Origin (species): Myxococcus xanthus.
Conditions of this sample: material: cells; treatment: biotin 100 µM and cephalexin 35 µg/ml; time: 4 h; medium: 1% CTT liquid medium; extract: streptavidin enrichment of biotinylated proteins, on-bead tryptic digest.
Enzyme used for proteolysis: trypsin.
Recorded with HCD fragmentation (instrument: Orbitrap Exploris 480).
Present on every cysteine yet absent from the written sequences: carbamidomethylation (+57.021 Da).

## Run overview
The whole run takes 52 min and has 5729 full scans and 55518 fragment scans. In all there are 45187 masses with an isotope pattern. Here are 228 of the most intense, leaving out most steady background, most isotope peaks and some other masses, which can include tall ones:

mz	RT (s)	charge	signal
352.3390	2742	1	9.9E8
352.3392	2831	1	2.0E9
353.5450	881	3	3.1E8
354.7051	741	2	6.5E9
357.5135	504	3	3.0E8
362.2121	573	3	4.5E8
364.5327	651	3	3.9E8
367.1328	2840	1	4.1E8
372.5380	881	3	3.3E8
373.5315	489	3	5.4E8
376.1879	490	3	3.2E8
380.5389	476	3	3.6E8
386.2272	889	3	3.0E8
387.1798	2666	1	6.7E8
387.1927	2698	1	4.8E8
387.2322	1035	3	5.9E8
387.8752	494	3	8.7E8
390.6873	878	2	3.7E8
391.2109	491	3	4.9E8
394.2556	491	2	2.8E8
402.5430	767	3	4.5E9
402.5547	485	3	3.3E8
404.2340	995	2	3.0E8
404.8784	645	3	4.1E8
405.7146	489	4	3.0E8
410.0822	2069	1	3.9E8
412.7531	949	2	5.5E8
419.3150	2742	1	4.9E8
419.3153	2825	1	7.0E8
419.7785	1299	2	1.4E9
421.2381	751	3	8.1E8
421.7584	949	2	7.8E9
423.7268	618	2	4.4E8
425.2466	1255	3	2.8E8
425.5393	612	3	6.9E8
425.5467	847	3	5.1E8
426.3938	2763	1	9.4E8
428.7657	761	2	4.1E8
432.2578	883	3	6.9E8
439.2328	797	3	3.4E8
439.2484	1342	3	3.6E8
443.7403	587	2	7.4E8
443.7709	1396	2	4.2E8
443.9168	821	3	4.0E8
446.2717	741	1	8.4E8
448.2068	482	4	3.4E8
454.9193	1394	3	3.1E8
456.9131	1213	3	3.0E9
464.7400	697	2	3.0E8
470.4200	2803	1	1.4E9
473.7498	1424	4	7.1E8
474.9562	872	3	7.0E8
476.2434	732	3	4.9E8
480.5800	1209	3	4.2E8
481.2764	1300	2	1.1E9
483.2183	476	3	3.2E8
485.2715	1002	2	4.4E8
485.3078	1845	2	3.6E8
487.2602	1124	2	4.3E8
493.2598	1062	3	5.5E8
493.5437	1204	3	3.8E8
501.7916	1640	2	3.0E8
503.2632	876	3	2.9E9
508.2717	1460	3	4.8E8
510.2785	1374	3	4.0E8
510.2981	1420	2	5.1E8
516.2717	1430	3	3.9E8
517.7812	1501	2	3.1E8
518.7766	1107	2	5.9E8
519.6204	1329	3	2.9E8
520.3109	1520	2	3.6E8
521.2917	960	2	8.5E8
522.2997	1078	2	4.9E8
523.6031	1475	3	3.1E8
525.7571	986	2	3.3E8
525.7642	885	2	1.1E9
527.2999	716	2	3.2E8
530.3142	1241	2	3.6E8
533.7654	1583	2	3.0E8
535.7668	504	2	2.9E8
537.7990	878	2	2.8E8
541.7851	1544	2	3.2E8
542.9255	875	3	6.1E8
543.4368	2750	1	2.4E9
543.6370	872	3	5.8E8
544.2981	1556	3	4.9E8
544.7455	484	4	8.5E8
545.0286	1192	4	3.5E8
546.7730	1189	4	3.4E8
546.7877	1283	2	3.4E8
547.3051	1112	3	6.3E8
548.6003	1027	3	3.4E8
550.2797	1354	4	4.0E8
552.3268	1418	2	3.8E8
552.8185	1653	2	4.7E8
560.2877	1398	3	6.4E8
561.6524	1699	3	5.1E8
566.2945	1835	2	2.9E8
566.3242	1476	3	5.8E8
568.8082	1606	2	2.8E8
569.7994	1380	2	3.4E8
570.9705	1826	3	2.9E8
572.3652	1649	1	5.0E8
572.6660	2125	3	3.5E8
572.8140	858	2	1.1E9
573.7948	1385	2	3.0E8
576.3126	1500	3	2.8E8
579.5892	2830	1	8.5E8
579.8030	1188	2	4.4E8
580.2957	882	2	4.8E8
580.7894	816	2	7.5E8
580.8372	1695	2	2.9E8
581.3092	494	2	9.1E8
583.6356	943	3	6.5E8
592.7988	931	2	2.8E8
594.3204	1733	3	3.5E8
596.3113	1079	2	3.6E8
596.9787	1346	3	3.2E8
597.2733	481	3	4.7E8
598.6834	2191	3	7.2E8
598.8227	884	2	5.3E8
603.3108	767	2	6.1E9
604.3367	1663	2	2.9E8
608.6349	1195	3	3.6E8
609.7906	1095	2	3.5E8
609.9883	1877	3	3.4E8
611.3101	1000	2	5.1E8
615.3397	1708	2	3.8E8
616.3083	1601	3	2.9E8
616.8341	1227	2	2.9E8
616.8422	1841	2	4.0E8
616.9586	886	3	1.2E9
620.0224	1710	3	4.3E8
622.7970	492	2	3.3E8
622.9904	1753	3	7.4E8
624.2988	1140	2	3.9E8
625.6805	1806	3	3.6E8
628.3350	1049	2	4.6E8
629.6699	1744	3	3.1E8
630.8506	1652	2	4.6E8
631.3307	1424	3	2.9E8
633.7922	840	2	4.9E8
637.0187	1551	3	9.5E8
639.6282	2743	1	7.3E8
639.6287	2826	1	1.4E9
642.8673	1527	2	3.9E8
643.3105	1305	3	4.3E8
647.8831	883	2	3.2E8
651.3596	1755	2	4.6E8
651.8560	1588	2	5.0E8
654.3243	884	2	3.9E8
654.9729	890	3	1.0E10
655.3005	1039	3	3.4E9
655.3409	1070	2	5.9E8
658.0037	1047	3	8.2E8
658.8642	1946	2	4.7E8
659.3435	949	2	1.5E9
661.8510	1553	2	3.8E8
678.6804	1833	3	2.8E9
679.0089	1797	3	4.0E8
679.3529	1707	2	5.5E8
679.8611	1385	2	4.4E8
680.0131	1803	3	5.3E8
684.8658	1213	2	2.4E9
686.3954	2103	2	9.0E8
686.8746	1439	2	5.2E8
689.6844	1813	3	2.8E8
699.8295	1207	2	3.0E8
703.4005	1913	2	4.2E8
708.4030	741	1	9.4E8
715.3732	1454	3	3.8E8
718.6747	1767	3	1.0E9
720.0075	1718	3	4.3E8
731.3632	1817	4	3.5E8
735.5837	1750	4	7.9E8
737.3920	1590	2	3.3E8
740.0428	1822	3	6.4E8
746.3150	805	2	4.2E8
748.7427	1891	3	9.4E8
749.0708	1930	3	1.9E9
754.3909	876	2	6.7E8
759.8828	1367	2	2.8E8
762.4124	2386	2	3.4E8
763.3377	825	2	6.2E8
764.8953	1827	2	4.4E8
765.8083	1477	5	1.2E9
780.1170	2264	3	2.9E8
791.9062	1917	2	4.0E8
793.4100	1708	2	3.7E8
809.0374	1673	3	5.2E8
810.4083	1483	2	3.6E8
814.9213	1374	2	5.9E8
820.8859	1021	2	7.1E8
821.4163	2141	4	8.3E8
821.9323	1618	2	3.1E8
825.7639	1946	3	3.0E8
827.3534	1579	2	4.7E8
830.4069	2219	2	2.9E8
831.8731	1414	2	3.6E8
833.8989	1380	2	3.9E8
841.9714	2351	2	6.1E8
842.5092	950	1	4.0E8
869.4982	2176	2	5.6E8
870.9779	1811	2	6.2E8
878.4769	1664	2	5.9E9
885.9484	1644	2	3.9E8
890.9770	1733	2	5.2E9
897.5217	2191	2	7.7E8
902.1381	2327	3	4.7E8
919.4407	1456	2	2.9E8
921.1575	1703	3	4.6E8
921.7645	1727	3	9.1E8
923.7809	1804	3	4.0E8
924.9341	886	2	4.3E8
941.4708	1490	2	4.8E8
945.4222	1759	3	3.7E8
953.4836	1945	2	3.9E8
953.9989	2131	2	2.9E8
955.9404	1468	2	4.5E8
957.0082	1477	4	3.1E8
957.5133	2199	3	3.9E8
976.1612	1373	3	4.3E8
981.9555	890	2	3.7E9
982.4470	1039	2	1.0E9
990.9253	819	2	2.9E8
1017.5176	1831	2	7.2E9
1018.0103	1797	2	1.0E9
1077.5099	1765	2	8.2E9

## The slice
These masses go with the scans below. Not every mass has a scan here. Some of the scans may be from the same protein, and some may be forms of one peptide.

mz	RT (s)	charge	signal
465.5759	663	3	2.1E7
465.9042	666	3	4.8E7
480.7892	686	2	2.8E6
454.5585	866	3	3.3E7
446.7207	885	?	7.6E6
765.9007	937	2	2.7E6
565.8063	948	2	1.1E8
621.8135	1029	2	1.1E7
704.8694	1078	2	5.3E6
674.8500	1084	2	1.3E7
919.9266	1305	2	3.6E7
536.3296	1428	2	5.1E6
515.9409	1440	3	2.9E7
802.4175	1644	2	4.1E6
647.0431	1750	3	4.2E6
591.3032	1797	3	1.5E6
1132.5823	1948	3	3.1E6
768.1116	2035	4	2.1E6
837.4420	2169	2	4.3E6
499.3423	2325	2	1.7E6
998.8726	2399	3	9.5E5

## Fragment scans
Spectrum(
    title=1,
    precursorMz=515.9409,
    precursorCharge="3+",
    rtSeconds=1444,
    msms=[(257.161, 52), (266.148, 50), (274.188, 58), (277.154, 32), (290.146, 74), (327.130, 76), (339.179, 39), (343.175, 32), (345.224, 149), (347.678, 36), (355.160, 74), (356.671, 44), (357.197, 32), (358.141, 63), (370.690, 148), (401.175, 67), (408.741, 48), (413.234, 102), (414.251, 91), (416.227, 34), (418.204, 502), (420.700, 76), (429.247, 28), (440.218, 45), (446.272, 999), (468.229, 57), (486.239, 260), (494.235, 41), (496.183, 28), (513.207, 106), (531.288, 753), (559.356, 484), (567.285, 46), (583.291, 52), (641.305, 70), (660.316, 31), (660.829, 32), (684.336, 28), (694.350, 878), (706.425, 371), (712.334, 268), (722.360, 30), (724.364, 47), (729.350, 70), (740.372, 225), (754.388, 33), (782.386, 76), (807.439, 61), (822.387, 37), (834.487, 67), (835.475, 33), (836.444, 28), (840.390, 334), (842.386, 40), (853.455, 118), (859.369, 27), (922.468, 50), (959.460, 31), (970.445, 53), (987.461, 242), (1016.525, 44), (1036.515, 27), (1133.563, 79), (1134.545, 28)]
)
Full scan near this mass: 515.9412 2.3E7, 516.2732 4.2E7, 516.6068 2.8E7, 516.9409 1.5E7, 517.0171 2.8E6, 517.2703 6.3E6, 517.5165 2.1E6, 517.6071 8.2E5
Top candidate: KPMEPEQFITAVR
Conf.: 0.99
Source protein: DigR (digR, Q1A7N5)
Labelled peaks: 274.188 [y2], 345.224 [y3], 446.272 [y4], 559.356 [y5], 706.425 [y6], 834.487 [y7], 660.829 [y11 2+], 357.197 [b3], 486.239 [b4], 583.291 [b5], 712.334 [b6], 356.671 [b6 2+], 840.390 [b7], 420.700 [b7 2+], 987.461 [b8], 494.235 [b8 2+], 257.161 [y2-NH3], 429.247 [y4-NH3], 408.741 [y7-H2O 2+], 468.229 [b4-H2O], 822.387 [b7-H2O], 684.336 [a6], 959.460 [a8], 355.160 [int. PEQ], 358.141 [int. PME]

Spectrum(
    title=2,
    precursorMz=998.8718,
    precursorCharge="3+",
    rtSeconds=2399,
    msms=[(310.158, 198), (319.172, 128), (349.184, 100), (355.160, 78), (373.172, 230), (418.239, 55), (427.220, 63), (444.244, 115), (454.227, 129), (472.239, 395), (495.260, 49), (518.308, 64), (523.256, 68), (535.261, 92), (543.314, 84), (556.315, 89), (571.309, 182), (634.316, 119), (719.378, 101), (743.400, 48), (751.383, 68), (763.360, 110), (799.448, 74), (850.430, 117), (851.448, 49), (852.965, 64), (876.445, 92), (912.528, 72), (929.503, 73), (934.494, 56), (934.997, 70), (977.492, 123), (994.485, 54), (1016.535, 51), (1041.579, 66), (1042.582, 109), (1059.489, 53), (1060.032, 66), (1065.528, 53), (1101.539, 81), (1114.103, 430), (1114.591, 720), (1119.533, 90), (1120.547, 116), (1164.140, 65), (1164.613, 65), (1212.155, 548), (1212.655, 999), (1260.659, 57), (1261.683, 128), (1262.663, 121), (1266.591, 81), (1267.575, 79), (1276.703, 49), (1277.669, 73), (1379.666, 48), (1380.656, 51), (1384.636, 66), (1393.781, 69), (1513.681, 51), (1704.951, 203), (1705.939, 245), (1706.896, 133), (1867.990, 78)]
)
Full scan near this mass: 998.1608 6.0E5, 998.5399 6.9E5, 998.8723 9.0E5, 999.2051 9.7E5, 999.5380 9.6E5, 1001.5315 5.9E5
Top candidate: SGVEVVPVPVYYPDVTHILGK[Biotin]PVFR as its M+1 isotope
Conf.: 0.40
Source protein: CoA-binding protein (HNV28_31145, A0A7Y4MVJ0), if the peptide is right
Labelled peaks: 518.308 [y4], 929.503 [y6], 1042.582 [y7], 1393.781 [y10], 852.965 [y13 2+], 1867.990 [y14], 934.494 [y14 2+], 1114.103 [y17 2+], 1212.155 [y19 2+], 1261.683 [y20 2+], 373.172 [b4], 472.239 [b5], 571.309 [b6], 355.160 [b4-H2O], 454.227 [b5-H2O], 444.244 [a5], 543.314 [a6], 523.256 [int. PVYY], 556.315 [int. PVPVY], 719.378 [int. PVPVYY], 934.997 [y14 2+ iso1], 1212.655 [y19 2+ iso1]

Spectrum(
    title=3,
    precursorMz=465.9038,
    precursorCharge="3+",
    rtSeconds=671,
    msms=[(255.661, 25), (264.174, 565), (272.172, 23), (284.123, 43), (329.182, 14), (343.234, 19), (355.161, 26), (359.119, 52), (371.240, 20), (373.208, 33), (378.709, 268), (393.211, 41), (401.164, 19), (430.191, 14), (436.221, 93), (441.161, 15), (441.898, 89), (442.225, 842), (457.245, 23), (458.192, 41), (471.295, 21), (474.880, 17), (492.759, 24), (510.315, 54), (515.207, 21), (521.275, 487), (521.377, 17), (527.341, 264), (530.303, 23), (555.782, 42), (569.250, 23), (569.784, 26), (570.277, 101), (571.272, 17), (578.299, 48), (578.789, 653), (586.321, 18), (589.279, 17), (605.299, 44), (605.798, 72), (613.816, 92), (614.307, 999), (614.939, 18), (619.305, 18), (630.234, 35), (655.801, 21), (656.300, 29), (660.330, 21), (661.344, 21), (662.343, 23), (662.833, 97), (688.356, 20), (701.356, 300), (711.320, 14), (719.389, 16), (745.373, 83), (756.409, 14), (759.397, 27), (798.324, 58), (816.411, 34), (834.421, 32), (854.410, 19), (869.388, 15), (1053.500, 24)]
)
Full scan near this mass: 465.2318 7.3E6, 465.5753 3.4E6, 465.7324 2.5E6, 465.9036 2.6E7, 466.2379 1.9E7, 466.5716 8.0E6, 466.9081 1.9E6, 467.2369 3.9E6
Top candidate: APAN[Deamidated]GLDNDPVRR
Conf.: 0.99
Source protein: FHA domain protein (MXAN_3104, Q1D7R6)
Labelled peaks: 527.341 [y4], 264.174 [y4 2+], 756.409 [y6], 378.709 [y6 2+], 436.221 [y7 2+], 492.759 [y8 2+], 521.275 [y9 2+], 578.789 [y10 2+], 614.307 [y11 2+], 662.833 [y12 2+], 442.225 [y12 3+], 355.161 [b4], 510.315 [y4-NH3], 255.661 [y4-NH3 2+], 854.410 [y7-NH3], 569.784 [y10-H2O 2+], 570.277 [y10-NH3 2+], 605.299 [y11-H2O 2+], 605.798 [y11-NH3 2+], 284.123 [int. PAN[Deamidated]], 401.164 [int. N[Deamidated]GLD]

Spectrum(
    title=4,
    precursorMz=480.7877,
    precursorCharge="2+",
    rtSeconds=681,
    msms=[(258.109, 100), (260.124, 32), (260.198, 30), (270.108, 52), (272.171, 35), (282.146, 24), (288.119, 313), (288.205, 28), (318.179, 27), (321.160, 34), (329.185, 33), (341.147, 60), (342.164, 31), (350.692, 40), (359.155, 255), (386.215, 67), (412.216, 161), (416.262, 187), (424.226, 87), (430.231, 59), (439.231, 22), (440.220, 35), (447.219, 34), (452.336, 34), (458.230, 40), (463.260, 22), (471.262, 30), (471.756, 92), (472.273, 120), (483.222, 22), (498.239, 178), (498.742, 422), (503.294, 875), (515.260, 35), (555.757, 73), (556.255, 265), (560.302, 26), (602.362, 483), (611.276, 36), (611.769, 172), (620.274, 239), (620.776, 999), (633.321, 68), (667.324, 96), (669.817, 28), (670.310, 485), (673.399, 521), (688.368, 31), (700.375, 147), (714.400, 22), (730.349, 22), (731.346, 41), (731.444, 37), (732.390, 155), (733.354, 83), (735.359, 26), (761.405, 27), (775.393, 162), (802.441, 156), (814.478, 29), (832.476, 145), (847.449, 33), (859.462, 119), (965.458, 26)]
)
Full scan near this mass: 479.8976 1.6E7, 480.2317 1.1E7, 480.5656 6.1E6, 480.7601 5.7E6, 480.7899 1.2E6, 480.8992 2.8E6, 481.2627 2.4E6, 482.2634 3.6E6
Top candidate: KTQELTLK
Conf.: 0.90
Source protein: DigR (digR, Q1A7N5)
Labelled peaks: 260.198 [y2], 731.444 [y6], 832.476 [y7], 814.478 [b7], 714.400 [y6-NH3], 472.273 [p-NH3 2+]
Probable co-eluting peptide: TGEAVSGALR/2 at m/z 480.76, with 288.119 [b3], 288.205 [y2], 359.155 [b4], 416.262 [y4], 503.294 [y5], 602.362 [y6], 673.399 [y7], 802.441 [y8], 859.462 [y9]

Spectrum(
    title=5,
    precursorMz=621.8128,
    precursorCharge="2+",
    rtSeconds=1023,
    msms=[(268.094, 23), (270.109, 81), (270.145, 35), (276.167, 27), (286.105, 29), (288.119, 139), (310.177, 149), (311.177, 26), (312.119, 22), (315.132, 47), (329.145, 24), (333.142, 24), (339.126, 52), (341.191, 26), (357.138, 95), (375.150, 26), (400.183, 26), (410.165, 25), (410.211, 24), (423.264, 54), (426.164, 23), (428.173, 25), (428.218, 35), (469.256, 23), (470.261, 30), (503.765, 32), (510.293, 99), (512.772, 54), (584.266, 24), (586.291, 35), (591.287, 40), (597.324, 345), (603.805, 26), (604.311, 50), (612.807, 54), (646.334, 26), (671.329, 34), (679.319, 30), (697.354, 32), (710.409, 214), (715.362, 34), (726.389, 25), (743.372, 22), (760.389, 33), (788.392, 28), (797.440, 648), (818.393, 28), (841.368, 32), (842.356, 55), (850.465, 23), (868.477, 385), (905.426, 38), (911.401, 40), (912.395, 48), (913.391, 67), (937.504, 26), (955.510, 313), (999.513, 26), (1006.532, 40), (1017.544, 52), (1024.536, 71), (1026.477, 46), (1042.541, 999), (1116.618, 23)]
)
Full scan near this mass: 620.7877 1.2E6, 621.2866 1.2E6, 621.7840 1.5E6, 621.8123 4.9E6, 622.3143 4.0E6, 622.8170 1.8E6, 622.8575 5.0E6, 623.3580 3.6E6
Top candidate: AESSASISSLYK
Conf.: 0.99
Source protein: DigR (digR, Q1A7N5)
Labelled peaks: 310.177 [y2], 423.264 [y3], 510.293 [y4], 597.324 [y5], 710.409 [y6], 797.440 [y7], 868.477 [y8], 955.510 [y9], 1042.541 [y10], 586.291 [y11 2+], 288.119 [b3], 375.150 [b4], 850.465 [y8-H2O], 937.504 [y9-H2O], 469.256 [y9-H2O 2+], 1024.536 [y10-H2O], 512.772 [y10-H2O 2+], 270.109 [b3-H2O], 357.138 [b4-H2O], 428.173 [b5-H2O], 612.807 [p-H2O 2+], 333.142 [int. SSAS]

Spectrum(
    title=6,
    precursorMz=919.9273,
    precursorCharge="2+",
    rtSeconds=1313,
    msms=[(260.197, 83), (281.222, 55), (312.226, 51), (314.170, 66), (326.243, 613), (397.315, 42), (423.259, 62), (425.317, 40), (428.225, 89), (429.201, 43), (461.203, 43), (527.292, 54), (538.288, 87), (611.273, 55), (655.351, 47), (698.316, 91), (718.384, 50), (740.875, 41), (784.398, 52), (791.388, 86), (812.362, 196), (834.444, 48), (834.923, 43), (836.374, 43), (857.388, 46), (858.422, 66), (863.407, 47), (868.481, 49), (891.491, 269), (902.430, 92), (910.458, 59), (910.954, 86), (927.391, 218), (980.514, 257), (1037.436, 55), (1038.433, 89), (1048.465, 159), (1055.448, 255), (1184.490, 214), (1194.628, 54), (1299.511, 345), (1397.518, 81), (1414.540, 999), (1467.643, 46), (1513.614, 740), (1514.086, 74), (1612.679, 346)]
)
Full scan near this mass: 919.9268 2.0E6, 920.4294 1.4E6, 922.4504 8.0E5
Top candidate: ILVVDDEQDNCDYLK
Conf.: 0.99
Source protein: DigR (digR, Q1A7N5)
Labelled peaks: 260.197 [y2], 423.259 [y3], 538.288 [y4], 698.316 [y5], 812.362 [y6], 927.391 [y7], 1055.448 [y8], 1184.490 [y9], 1299.511 [y10], 1414.540 [y11], 1513.614 [y12], 1612.679 [y13], 326.243 [b3], 425.317 [b4], 1037.436 [y8-H2O], 1038.433 [y8-NH3], 1397.518 [y11-NH3], 397.315 [a4], 312.226 [int. LVV], 314.170 [int. VVD], 429.201 [int. VVDD]

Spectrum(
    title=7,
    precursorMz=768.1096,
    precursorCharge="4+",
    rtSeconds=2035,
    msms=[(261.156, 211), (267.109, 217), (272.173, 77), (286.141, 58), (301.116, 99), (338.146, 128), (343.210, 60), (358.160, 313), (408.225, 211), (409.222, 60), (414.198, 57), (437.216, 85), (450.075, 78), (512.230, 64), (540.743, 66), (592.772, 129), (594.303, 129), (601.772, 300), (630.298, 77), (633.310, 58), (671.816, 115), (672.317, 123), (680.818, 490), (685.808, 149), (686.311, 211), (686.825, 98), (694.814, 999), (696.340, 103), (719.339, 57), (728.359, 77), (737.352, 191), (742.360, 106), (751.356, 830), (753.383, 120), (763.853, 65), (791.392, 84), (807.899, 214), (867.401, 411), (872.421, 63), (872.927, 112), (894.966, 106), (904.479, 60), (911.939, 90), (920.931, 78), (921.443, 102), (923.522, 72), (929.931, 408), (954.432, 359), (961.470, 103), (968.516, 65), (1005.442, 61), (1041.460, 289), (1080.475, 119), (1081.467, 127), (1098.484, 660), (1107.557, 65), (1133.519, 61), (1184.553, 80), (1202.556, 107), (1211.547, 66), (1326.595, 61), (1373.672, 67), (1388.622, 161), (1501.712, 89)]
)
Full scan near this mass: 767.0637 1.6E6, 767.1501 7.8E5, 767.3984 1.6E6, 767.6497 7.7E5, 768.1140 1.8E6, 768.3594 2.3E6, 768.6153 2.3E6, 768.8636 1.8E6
Top candidate: EHAVIVHEGDDWIIEDLGSSN[Deamidated]GTWFNK
Conf.: 0.85
Source protein: FHA domain protein (MXAN_3104, Q1D7R6)
Labelled peaks: 261.156 [y2], 408.225 [y3], 594.303 [y4], 867.401 [y7], 954.432 [y8], 1041.460 [y9], 1098.484 [y10], 1326.595 [y12], 267.109 [b2], 338.146 [b3], 437.216 [b4], 1202.556 [b11], 601.772 [b11 2+], 1388.622 [b12], 694.814 [b12 2+], 1501.712 [b13], 751.356 [b13 2+], 807.899 [b14 2+], 872.421 [b15 2+], 929.931 [b16 2+], 512.230 [y9-H2O 2+], 1080.475 [y10-H2O], 1081.467 [y10-NH3], 540.743 [y10-H2O 2+], 592.772 [b11-H2O 2+], 685.808 [b12-H2O 2+], 742.360 [b13-H2O 2+], 920.931 [b16-H2O 2+], 409.222 [a4], 763.853 [p-NH3 4+], 286.141 [int. DLG], 358.160 [int. IED], 686.311 [b12-H2O 2+ iso1], 872.927 [b15 2+ iso1]

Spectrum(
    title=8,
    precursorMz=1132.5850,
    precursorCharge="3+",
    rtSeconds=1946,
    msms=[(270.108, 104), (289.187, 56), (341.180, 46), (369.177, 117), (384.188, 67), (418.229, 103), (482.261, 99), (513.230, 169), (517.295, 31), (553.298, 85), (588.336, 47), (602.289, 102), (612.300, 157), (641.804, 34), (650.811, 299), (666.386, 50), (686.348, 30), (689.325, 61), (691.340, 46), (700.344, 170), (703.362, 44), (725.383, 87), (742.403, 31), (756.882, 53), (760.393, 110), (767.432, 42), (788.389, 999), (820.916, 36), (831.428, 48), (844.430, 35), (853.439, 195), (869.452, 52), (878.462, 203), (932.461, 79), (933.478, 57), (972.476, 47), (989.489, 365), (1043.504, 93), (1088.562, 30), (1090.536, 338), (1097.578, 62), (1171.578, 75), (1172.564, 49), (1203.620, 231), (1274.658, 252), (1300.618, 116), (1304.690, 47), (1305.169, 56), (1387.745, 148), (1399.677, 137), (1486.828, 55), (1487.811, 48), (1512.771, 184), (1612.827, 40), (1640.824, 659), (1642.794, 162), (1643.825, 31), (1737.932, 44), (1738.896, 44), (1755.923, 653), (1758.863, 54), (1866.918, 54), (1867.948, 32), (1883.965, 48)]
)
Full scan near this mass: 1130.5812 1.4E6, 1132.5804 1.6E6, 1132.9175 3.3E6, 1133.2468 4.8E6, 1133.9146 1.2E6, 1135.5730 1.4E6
Top candidate: RGDSSVSVPSAQEVLQPGDVLALTGTQDAVEAAK
Conf.: 0.99
Source protein: Transporter (MXAN_6785, Q1CXH1)
Labelled peaks: 289.187 [y3], 418.229 [y4], 517.295 [y5], 588.336 [y6], 703.362 [y7], 831.428 [y8], 932.461 [y9], 989.489 [y10], 1090.536 [y11], 1203.620 [y12], 1274.658 [y13], 1387.745 [y14], 1486.828 [y15], 1755.923 [y18], 878.462 [y18 2+], 1883.965 [y19], 1304.690 [y26 2+], 602.289 [b6], 689.325 [b7], 788.389 [b8], 972.476 [b10], 1043.504 [b11], 1171.578 [b12], 1300.618 [b13], 650.811 [b13 2+], 1399.677 [b14], 700.344 [b14 2+], 1512.771 [b15], 756.882 [b15 2+], 1640.824 [b16], 820.916 [b16 2+], 869.452 [b17 2+], 1738.896 [y18-NH3], 1866.918 [y19-NH3], 933.478 [y19-H2O 2+], 641.804 [b13-H2O 2+], 691.340 [b14-H2O 2+], 1088.562 [b22-NH3 2+], 760.393 [a8], 1612.827 [a16], 270.108 [int. PGD], 369.177 [int. PGDV], 384.188 [int. PSAQ], 482.261 [int. PGDVL], 513.230 [int. PSAQE], 553.298 [int. PGDVLA], 612.300 [int. PSAQEV]

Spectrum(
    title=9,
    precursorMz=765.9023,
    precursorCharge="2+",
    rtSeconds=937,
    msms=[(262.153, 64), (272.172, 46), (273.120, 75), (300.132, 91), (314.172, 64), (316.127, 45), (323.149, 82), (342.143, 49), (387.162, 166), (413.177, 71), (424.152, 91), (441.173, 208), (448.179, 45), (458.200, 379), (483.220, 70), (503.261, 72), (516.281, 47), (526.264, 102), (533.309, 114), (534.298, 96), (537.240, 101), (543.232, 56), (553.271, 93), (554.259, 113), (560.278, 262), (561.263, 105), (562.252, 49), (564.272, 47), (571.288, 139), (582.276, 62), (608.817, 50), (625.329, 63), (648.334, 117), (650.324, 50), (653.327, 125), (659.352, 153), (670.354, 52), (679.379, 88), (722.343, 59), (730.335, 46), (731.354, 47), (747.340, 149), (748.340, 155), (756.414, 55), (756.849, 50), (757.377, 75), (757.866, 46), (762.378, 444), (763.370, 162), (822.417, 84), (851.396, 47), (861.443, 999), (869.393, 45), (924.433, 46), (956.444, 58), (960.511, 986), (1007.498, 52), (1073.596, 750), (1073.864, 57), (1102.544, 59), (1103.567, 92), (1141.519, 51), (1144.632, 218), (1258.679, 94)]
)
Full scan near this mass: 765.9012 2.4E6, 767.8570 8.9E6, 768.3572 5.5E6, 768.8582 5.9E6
Top candidate: ASNNALVVNDATVSR
Conf.: 0.90
Source protein: FHA domain-containing protein (HNV28_31555, A0A7Y4IPW6)
Labelled peaks: 262.153 [y2], 533.309 [y5], 648.334 [y6], 762.378 [y7], 861.443 [y8], 960.511 [y9], 1073.596 [y10], 1144.632 [y11], 1258.679 [y12], 273.120 [b3], 387.162 [b4], 458.200 [b5], 571.288 [b6], 670.354 [b7], 516.281 [y5-NH3], 441.173 [b5-NH3], 553.271 [b6-H2O], 554.259 [b6-NH3], 653.327 [b7-NH3], 300.132 [int. NNA], 316.127 [int. SNN]

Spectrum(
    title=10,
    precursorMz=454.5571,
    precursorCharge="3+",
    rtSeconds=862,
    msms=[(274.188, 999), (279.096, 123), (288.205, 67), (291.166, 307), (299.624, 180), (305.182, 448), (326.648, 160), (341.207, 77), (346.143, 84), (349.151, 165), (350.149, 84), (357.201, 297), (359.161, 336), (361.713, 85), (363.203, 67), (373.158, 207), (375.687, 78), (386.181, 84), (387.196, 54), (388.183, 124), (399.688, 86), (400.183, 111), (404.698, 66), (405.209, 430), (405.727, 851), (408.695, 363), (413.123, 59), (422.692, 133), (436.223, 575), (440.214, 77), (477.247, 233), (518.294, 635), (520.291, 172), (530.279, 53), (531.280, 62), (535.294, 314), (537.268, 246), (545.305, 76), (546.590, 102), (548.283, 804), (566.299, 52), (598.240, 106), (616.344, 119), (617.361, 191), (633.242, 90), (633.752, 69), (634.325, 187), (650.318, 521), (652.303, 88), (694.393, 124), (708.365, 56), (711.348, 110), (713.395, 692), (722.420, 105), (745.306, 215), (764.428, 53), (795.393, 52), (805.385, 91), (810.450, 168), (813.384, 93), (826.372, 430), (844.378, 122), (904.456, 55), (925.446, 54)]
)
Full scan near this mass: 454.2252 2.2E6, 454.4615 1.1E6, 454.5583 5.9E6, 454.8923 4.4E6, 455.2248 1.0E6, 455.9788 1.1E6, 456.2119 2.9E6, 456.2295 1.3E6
Top candidate: GKHCDFVINSGK
Conf.: 0.90
Source protein: FHA domain protein (MXAN_3104, Q1D7R6)
Labelled peaks: 291.166 [y3], 405.209 [y4], 518.294 [y5], 617.361 [y6], 764.428 [y7], 598.240 [b5], 299.624 [b5 2+], 745.306 [b6], 373.158 [b6 2+], 844.378 [b7], 422.692 [b7 2+], 387.196 [y4-H2O], 388.183 [y4-NH3], 826.372 [b7-H2O], 413.123 [int. HCD]

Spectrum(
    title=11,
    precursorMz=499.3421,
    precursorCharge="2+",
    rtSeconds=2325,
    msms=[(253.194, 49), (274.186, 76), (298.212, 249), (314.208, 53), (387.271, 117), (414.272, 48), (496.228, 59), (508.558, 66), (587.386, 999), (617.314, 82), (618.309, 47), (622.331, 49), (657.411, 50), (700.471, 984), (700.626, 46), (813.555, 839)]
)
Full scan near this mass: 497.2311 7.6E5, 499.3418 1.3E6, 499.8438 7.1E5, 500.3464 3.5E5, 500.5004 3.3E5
Top candidate: ALLLSLLVR
Conf.: 0.99
Source protein: FHA domain-containing protein (HNV28_31555, A0A7Y4IPW6)
Labelled peaks: 274.186 [y2], 387.271 [y3], 587.386 [y5], 700.471 [y6], 813.555 [y7], 298.212 [b3], 314.208 [int. LLS]

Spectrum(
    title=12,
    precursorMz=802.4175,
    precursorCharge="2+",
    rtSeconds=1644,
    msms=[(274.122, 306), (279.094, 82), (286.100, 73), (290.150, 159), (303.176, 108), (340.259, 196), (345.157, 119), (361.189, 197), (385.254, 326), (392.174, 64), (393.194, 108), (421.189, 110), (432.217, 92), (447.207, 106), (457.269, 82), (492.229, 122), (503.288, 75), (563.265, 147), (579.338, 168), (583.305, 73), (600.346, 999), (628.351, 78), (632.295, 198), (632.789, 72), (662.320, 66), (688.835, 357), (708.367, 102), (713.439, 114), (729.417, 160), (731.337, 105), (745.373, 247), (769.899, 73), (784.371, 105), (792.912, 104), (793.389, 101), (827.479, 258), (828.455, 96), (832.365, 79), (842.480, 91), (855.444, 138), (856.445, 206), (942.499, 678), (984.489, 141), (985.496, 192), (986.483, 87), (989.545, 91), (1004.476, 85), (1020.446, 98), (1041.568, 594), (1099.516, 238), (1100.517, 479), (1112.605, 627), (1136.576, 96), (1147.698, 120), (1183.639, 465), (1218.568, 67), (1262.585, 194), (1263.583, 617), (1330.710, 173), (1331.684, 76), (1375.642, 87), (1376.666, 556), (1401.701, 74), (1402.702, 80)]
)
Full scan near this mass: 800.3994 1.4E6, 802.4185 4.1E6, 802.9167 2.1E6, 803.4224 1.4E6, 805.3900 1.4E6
Top candidate: AMAFAAVDNIPSIQR
Conf.: 0.99
Source protein: Ribonucleoside-diphosphate reductase subunit beta (HNV28_36480, A0A7Y4IQX6)
Labelled peaks: 303.176 [y2], 503.288 [y4], 600.346 [y5], 713.439 [y6], 827.479 [y7], 942.499 [y8], 1041.568 [y9], 1112.605 [y10], 1183.639 [y11], 1330.710 [y12], 274.122 [b3], 421.189 [b4], 492.229 [b5], 563.265 [b6], 662.320 [b7], 1004.476 [b10], 986.483 [b10-H2O], 393.194 [a4], 290.150 [int. AFA], 361.189 [int. AFAA]

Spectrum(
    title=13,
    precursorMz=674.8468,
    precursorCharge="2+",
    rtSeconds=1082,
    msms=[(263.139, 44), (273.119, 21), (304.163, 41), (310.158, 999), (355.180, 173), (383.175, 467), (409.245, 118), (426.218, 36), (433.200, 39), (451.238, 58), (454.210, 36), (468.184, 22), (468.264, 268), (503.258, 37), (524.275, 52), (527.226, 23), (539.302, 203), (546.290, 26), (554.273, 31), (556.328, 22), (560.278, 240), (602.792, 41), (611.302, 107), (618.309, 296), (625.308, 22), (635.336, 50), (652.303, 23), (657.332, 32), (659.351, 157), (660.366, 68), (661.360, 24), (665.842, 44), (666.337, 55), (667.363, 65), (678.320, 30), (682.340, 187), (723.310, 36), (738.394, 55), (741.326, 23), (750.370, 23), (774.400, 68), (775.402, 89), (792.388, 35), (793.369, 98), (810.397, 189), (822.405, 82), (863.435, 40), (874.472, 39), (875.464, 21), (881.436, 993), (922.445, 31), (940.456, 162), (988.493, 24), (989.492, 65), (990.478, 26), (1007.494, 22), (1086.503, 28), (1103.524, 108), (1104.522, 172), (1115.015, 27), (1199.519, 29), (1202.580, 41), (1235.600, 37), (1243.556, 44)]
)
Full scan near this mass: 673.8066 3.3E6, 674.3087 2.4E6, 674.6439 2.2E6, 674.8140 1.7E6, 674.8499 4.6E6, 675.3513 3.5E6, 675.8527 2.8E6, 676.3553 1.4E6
Top candidate: LK[Biotin]AQASDYVK
Conf.: 0.90
Source protein: DigR (digR, Q1A7N5)
Labelled peaks: 409.245 [y3], 524.275 [y4], 611.302 [y5], 682.340 [y6], 810.397 [y7], 881.436 [y8], 1235.600 [y9], 618.309 [y9 2+], 468.264 [b2], 539.302 [b3], 667.363 [b4], 738.394 [b5], 940.456 [b7], 1103.524 [b8], 1202.580 [b9], 792.388 [y7-H2O], 793.369 [y7-NH3], 863.435 [y8-H2O], 451.238 [b2-NH3], 922.445 [b7-H2O], 1086.503 [b8-NH3], 665.842 [p-H2O 2+], 666.337 [p-NH3 2+], 263.139 [int. YV], 426.218 [int. K[Biotin]A], 554.273 [int. K[Biotin]AQ], 625.308 [int. K[Biotin]AQA]

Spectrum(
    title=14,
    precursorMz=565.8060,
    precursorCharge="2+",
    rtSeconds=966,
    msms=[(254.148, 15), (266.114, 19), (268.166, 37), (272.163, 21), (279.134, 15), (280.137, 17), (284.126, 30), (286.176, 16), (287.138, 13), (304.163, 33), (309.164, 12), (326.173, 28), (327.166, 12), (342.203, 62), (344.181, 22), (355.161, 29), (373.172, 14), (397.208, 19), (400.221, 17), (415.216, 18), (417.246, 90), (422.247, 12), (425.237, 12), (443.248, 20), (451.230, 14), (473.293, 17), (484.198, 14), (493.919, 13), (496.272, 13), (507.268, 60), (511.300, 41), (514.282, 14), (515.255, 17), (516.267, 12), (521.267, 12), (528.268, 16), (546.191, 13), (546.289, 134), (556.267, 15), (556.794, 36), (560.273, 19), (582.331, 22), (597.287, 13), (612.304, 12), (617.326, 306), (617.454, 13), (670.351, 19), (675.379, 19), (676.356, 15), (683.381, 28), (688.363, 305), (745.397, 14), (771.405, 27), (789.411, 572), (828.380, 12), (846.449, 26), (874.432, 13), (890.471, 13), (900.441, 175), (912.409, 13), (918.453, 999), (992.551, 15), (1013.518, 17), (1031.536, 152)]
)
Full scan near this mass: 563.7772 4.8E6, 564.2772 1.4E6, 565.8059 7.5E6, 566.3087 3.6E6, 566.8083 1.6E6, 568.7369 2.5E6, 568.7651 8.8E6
Top candidate: VLETAAELER
Conf.: 0.99
Source protein: FHA domain protein (MXAN_3104, Q1D7R6)
Labelled peaks: 304.163 [y2], 417.246 [y3], 546.289 [y4], 617.326 [y5], 309.164 [y5 2+], 688.363 [y6], 789.411 [y7], 918.453 [y8], 1031.536 [y9], 516.267 [y9 2+], 342.203 [b3], 443.248 [b4], 514.282 [b5], 287.138 [y2-NH3], 400.221 [y3-NH3], 670.351 [y6-H2O], 771.405 [y7-H2O], 900.441 [y8-H2O], 1013.518 [y9-H2O], 507.268 [y9-H2O 2+], 425.237 [b4-H2O], 496.272 [b5-H2O], 326.173 [int. LET-H2O], 344.181 [int. LET], 373.172 [int. ETAA], 415.216 [int. LETA]

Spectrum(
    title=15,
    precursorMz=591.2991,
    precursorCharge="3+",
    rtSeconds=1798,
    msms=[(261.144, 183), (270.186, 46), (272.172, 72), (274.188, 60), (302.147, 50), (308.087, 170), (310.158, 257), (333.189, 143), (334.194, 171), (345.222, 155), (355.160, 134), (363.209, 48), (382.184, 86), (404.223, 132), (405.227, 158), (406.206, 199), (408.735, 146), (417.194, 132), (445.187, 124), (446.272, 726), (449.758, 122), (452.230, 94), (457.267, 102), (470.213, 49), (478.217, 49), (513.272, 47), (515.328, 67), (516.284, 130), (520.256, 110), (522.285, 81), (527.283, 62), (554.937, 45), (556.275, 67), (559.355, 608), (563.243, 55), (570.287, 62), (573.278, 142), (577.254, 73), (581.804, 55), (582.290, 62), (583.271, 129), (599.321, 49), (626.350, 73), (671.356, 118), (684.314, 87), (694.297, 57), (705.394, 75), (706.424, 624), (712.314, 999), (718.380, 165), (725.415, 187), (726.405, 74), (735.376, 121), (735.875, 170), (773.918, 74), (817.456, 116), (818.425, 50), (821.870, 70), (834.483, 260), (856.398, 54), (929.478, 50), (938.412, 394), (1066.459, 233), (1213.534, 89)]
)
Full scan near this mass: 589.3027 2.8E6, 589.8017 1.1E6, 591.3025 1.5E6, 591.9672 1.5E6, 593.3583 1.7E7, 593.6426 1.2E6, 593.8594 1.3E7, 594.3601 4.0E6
Relative to scan 1, this peptide measures about 226.07 Da heavier. Recurring here: scan 1's y2, y3, y4, y5, y6 and y7. Shifted by that mass: scan 1's b3 to 583.271, b4 to 712.314, b6 to 938.412, b7 to 1066.459, b8 to 1213.534.
Top candidate: K[Biotin]PMEPEQFITAVR
Conf.: 0.80
Source protein: DigR (digR, Q1A7N5), if the peptide is right
Labelled peaks: 274.188 [y2], 345.222 [y3], 446.272 [y4], 559.355 [y5], 706.424 [y6], 834.483 [y7], 452.230 [b2], 583.271 [b3], 712.314 [b4], 938.412 [b6], 1066.459 [b7], 1213.534 [b8], 817.456 [y7-NH3], 408.735 [y7-H2O 2+], 522.285 [y9-NH3 2+], 694.297 [b4-H2O], 355.160 [int. PEQ]

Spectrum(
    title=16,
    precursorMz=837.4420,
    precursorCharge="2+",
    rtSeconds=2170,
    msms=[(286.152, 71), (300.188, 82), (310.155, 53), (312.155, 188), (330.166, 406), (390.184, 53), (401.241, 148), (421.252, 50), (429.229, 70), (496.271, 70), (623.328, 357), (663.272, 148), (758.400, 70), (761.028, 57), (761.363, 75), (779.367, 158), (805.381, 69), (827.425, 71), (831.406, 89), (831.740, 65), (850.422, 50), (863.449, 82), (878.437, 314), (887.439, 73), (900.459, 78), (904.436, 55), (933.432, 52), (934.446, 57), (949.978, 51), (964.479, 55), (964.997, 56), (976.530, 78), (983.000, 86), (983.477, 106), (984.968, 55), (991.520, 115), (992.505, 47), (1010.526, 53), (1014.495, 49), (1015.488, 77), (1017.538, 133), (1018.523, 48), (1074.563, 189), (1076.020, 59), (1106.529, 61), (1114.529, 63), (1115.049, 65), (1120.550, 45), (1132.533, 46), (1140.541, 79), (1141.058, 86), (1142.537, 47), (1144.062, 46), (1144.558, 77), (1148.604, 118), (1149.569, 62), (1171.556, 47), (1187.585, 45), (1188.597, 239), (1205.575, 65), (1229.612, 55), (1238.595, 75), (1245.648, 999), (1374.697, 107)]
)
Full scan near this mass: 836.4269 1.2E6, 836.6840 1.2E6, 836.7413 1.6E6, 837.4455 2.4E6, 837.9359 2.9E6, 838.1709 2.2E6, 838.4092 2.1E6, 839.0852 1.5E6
Top candidate: LTDVPGDLDLVDVFR
Conf.: 0.90
Source protein: CoA-binding protein (HNV28_31145, A0A7Y4MVJ0)
Labelled peaks: 421.252 [y3], 863.449 [y7], 976.530 [y8], 1148.604 [y10], 1245.648 [y11], 623.328 [y11 2+], 330.166 [b3], 429.229 [b4], 1074.563 [y9-NH3], 312.155 [b3-H2O], 401.241 [a4]

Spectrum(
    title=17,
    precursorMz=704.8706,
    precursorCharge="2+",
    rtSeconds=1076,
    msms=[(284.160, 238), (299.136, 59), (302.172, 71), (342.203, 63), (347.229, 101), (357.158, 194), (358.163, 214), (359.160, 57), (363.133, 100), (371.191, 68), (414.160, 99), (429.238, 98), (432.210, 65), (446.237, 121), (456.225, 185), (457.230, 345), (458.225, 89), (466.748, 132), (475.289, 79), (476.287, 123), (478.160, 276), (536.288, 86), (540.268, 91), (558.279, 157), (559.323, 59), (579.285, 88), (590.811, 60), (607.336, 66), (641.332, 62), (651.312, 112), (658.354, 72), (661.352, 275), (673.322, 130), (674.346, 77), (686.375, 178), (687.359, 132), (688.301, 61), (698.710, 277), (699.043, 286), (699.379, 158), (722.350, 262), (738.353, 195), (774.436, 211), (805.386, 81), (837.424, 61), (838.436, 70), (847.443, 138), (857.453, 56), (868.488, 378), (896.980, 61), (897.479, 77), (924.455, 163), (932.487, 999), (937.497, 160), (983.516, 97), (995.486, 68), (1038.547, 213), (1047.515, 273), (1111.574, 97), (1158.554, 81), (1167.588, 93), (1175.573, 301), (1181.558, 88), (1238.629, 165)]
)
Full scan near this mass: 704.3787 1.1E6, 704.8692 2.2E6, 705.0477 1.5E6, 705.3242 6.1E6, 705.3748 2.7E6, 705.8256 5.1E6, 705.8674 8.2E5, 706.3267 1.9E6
Top candidate: AVAETYLGQEVTK
Conf.: 0.90
Source protein: Chaperone protein DnaK (BHS09_13255, A0AAE6G875)
Labelled peaks: 347.229 [y3], 661.352 [y6], 774.436 [y7], 937.497 [y8], 1038.547 [y9], 1167.588 [y10], 1238.629 [y11], 371.191 [b4]
Probable co-eluting peptide: SM[Oxidation]QDPIADM[Oxidation]LTR/2 at m/z 705.32, with 363.133 [b3], 478.160 [b4], 536.288 [y4], 651.312 [y5], 688.301 [b6], 722.350 [y6], 932.487 [y8], 1047.515 [y9], 1175.573 [y10]

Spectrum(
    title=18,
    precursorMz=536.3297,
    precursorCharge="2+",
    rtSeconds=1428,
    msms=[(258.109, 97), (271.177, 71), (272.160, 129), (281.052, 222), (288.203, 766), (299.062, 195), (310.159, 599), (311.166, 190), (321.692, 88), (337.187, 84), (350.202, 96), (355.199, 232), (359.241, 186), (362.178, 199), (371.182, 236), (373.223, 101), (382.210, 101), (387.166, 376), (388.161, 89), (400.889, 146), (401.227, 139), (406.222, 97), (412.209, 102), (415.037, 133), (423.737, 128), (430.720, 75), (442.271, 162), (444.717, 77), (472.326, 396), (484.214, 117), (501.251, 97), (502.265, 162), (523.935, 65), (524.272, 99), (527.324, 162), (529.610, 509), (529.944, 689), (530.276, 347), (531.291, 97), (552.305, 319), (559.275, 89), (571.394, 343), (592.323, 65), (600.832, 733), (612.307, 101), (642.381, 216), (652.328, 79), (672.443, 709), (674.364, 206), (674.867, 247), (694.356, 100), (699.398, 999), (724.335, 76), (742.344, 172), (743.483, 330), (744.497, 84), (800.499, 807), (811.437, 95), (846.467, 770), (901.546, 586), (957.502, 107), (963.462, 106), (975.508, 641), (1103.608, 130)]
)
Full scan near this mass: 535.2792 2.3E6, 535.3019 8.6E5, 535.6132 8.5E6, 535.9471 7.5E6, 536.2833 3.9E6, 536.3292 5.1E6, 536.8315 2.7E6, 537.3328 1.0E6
Top candidate: GLTGATVLAIR
Conf.: 0.99
Source protein: Transporter (MXAN_6785, Q1CXH1)
Labelled peaks: 288.203 [y2], 359.241 [y3], 472.326 [y4], 571.394 [y5], 672.443 [y6], 743.483 [y7], 800.499 [y8], 901.546 [y9], 272.160 [b3], 271.177 [y2-NH3], 442.271 [y9-H2O 2+], 382.210 [b5-H2O], 527.324 [p-H2O 2+]

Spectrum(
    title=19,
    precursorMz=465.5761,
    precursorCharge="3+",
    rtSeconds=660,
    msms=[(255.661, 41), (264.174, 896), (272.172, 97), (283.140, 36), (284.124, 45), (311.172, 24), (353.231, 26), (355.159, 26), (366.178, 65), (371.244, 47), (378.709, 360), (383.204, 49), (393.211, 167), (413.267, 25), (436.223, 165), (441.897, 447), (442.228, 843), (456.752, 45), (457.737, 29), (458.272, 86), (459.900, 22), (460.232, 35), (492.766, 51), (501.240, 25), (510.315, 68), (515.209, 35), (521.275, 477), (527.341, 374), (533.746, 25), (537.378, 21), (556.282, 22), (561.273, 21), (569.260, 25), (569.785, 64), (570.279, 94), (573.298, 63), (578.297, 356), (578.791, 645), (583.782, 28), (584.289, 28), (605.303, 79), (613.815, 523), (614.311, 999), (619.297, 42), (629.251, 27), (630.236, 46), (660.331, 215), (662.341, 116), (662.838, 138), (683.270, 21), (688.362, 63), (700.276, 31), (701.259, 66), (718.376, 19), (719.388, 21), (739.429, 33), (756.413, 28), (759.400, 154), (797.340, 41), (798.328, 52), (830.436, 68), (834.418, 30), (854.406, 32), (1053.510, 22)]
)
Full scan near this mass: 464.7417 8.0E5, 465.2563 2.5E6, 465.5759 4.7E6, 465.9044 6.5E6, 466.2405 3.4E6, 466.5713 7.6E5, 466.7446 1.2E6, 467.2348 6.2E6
Compared with scan 3, the neutral mass is about 0.98 Da lighter. Shared peaks include that scan's y4, y4 2+, y6, y6 2+, y7 2+, y8 2+ and y9 2+. Moved by the same mass, divided by the ion's charge: scan 3's y10 2+ to 578.297, y11 2+ to 613.815, y12 2+ to 662.341, y12 3+ to 441.897.
Top candidate: APANGLDNDPVRR
Conf.: 0.99
Source protein: FHA domain protein (MXAN_3104, Q1D7R6)
Labelled peaks: 527.341 [y4], 264.174 [y4 2+], 756.413 [y6], 378.709 [y6 2+], 436.223 [y7 2+], 492.766 [y8 2+], 521.275 [y9 2+], 578.297 [y10 2+], 613.815 [y11 2+], 662.341 [y12 2+], 441.897 [y12 3+], 510.315 [y4-NH3], 255.661 [y4-NH3 2+], 854.406 [y7-NH3], 569.785 [y10-NH3 2+], 605.303 [y11-NH3 2+], 459.900 [p-NH3 3+], 283.140 [int. PAN], 353.231 [int. PVR], 460.232 [p-NH3 3+ iso1], 662.838 [y12 2+ iso1]
Probable co-eluting peptide: VAVSDSPVR/2 at m/z 465.26, with 458.272 [y4], 573.298 [y5], 660.331 [y6], 759.400 [y7], 830.436 [y8]

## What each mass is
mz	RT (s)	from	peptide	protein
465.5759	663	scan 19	APANGLDNDPVRR	FHA domain protein (Q1D7R6)
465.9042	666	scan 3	APAN[Deamidated]GLDNDPVRR	FHA domain protein (Q1D7R6)
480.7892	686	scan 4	KTQELTLK	digR
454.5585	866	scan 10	GKHCDFVINSGK	FHA domain protein (Q1D7R6)
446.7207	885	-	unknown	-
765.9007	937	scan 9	ASNNALVVNDATVSR	FHA domain-containing protein (A0A7Y4IPW6)
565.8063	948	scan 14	VLETAAELER	FHA domain protein (Q1D7R6)
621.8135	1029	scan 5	AESSASISSLYK	digR
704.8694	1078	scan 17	AVAETYLGQEVTK	Chaperone protein DnaK (A0AAE6G875)
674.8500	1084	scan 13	LK[Biotin]AQASDYVK	digR
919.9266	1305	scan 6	ILVVDDEQDNCDYLK	digR
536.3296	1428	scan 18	GLTGATVLAIR	Transporter (Q1CXH1)
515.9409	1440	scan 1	KPMEPEQFITAVR	digR
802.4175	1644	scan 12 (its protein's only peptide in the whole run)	AMAFAAVDNIPSIQR	Ribonucleoside-diphosphate reductase subunit beta (A0A7Y4IQX6) (rests on one peptide)
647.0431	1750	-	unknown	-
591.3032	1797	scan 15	K[Biotin]PMEPEQFITAVR (uncertain)	digR, if the peptide is right
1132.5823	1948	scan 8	RGDSSVSVPSAQEVLQPGDVLALTGTQDAVEAAK	Transporter (Q1CXH1)
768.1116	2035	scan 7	EHAVIVHEGDDWIIEDLGSSN[Deamidated]GTWFNK	FHA domain protein (Q1D7R6)
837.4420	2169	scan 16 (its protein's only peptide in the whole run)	LTDVPGDLDLVDVFR	CoA-binding protein (A0A7Y4MVJ0) (rests on one peptide)
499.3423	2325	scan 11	ALLLSLLVR	FHA domain-containing protein (A0A7Y4IPW6)
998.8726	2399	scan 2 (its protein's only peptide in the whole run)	SGVEVVPVPVYYPDVTHILGK[Biotin]PVFR as its M+1 isotope (only a guess)	CoA-binding protein (A0A7Y4MVJ0), if the peptide is right (rests on one peptide)

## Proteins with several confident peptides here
- Scans 1, 4, 5, 6 and 13: 5 peptides of DigR (digR, Q1A7N5). These scans cover residues 5-19, 93-115, 144-151 and 170-181 of its 197 residues. Scan 15 may belong here too.
- Scans 3, 7, 10, 14 and 19: 4 peptides of FHA domain protein (MXAN_3104, Q1D7R6). These scans cover residues 113-125, 131-140, 221-232 and 236-262 of its 288 residues.
- Scans 8 and 18: 2 peptides of Transporter (MXAN_6785, Q1CXH1). These scans cover residues 635-679 of its 699 residues.
- Scans 9 and 11: 2 peptides of FHA domain-containing protein (HNV28_31555, A0A7Y4IPW6). These scans cover residues 58-66 and 139-153 of its 232 residues.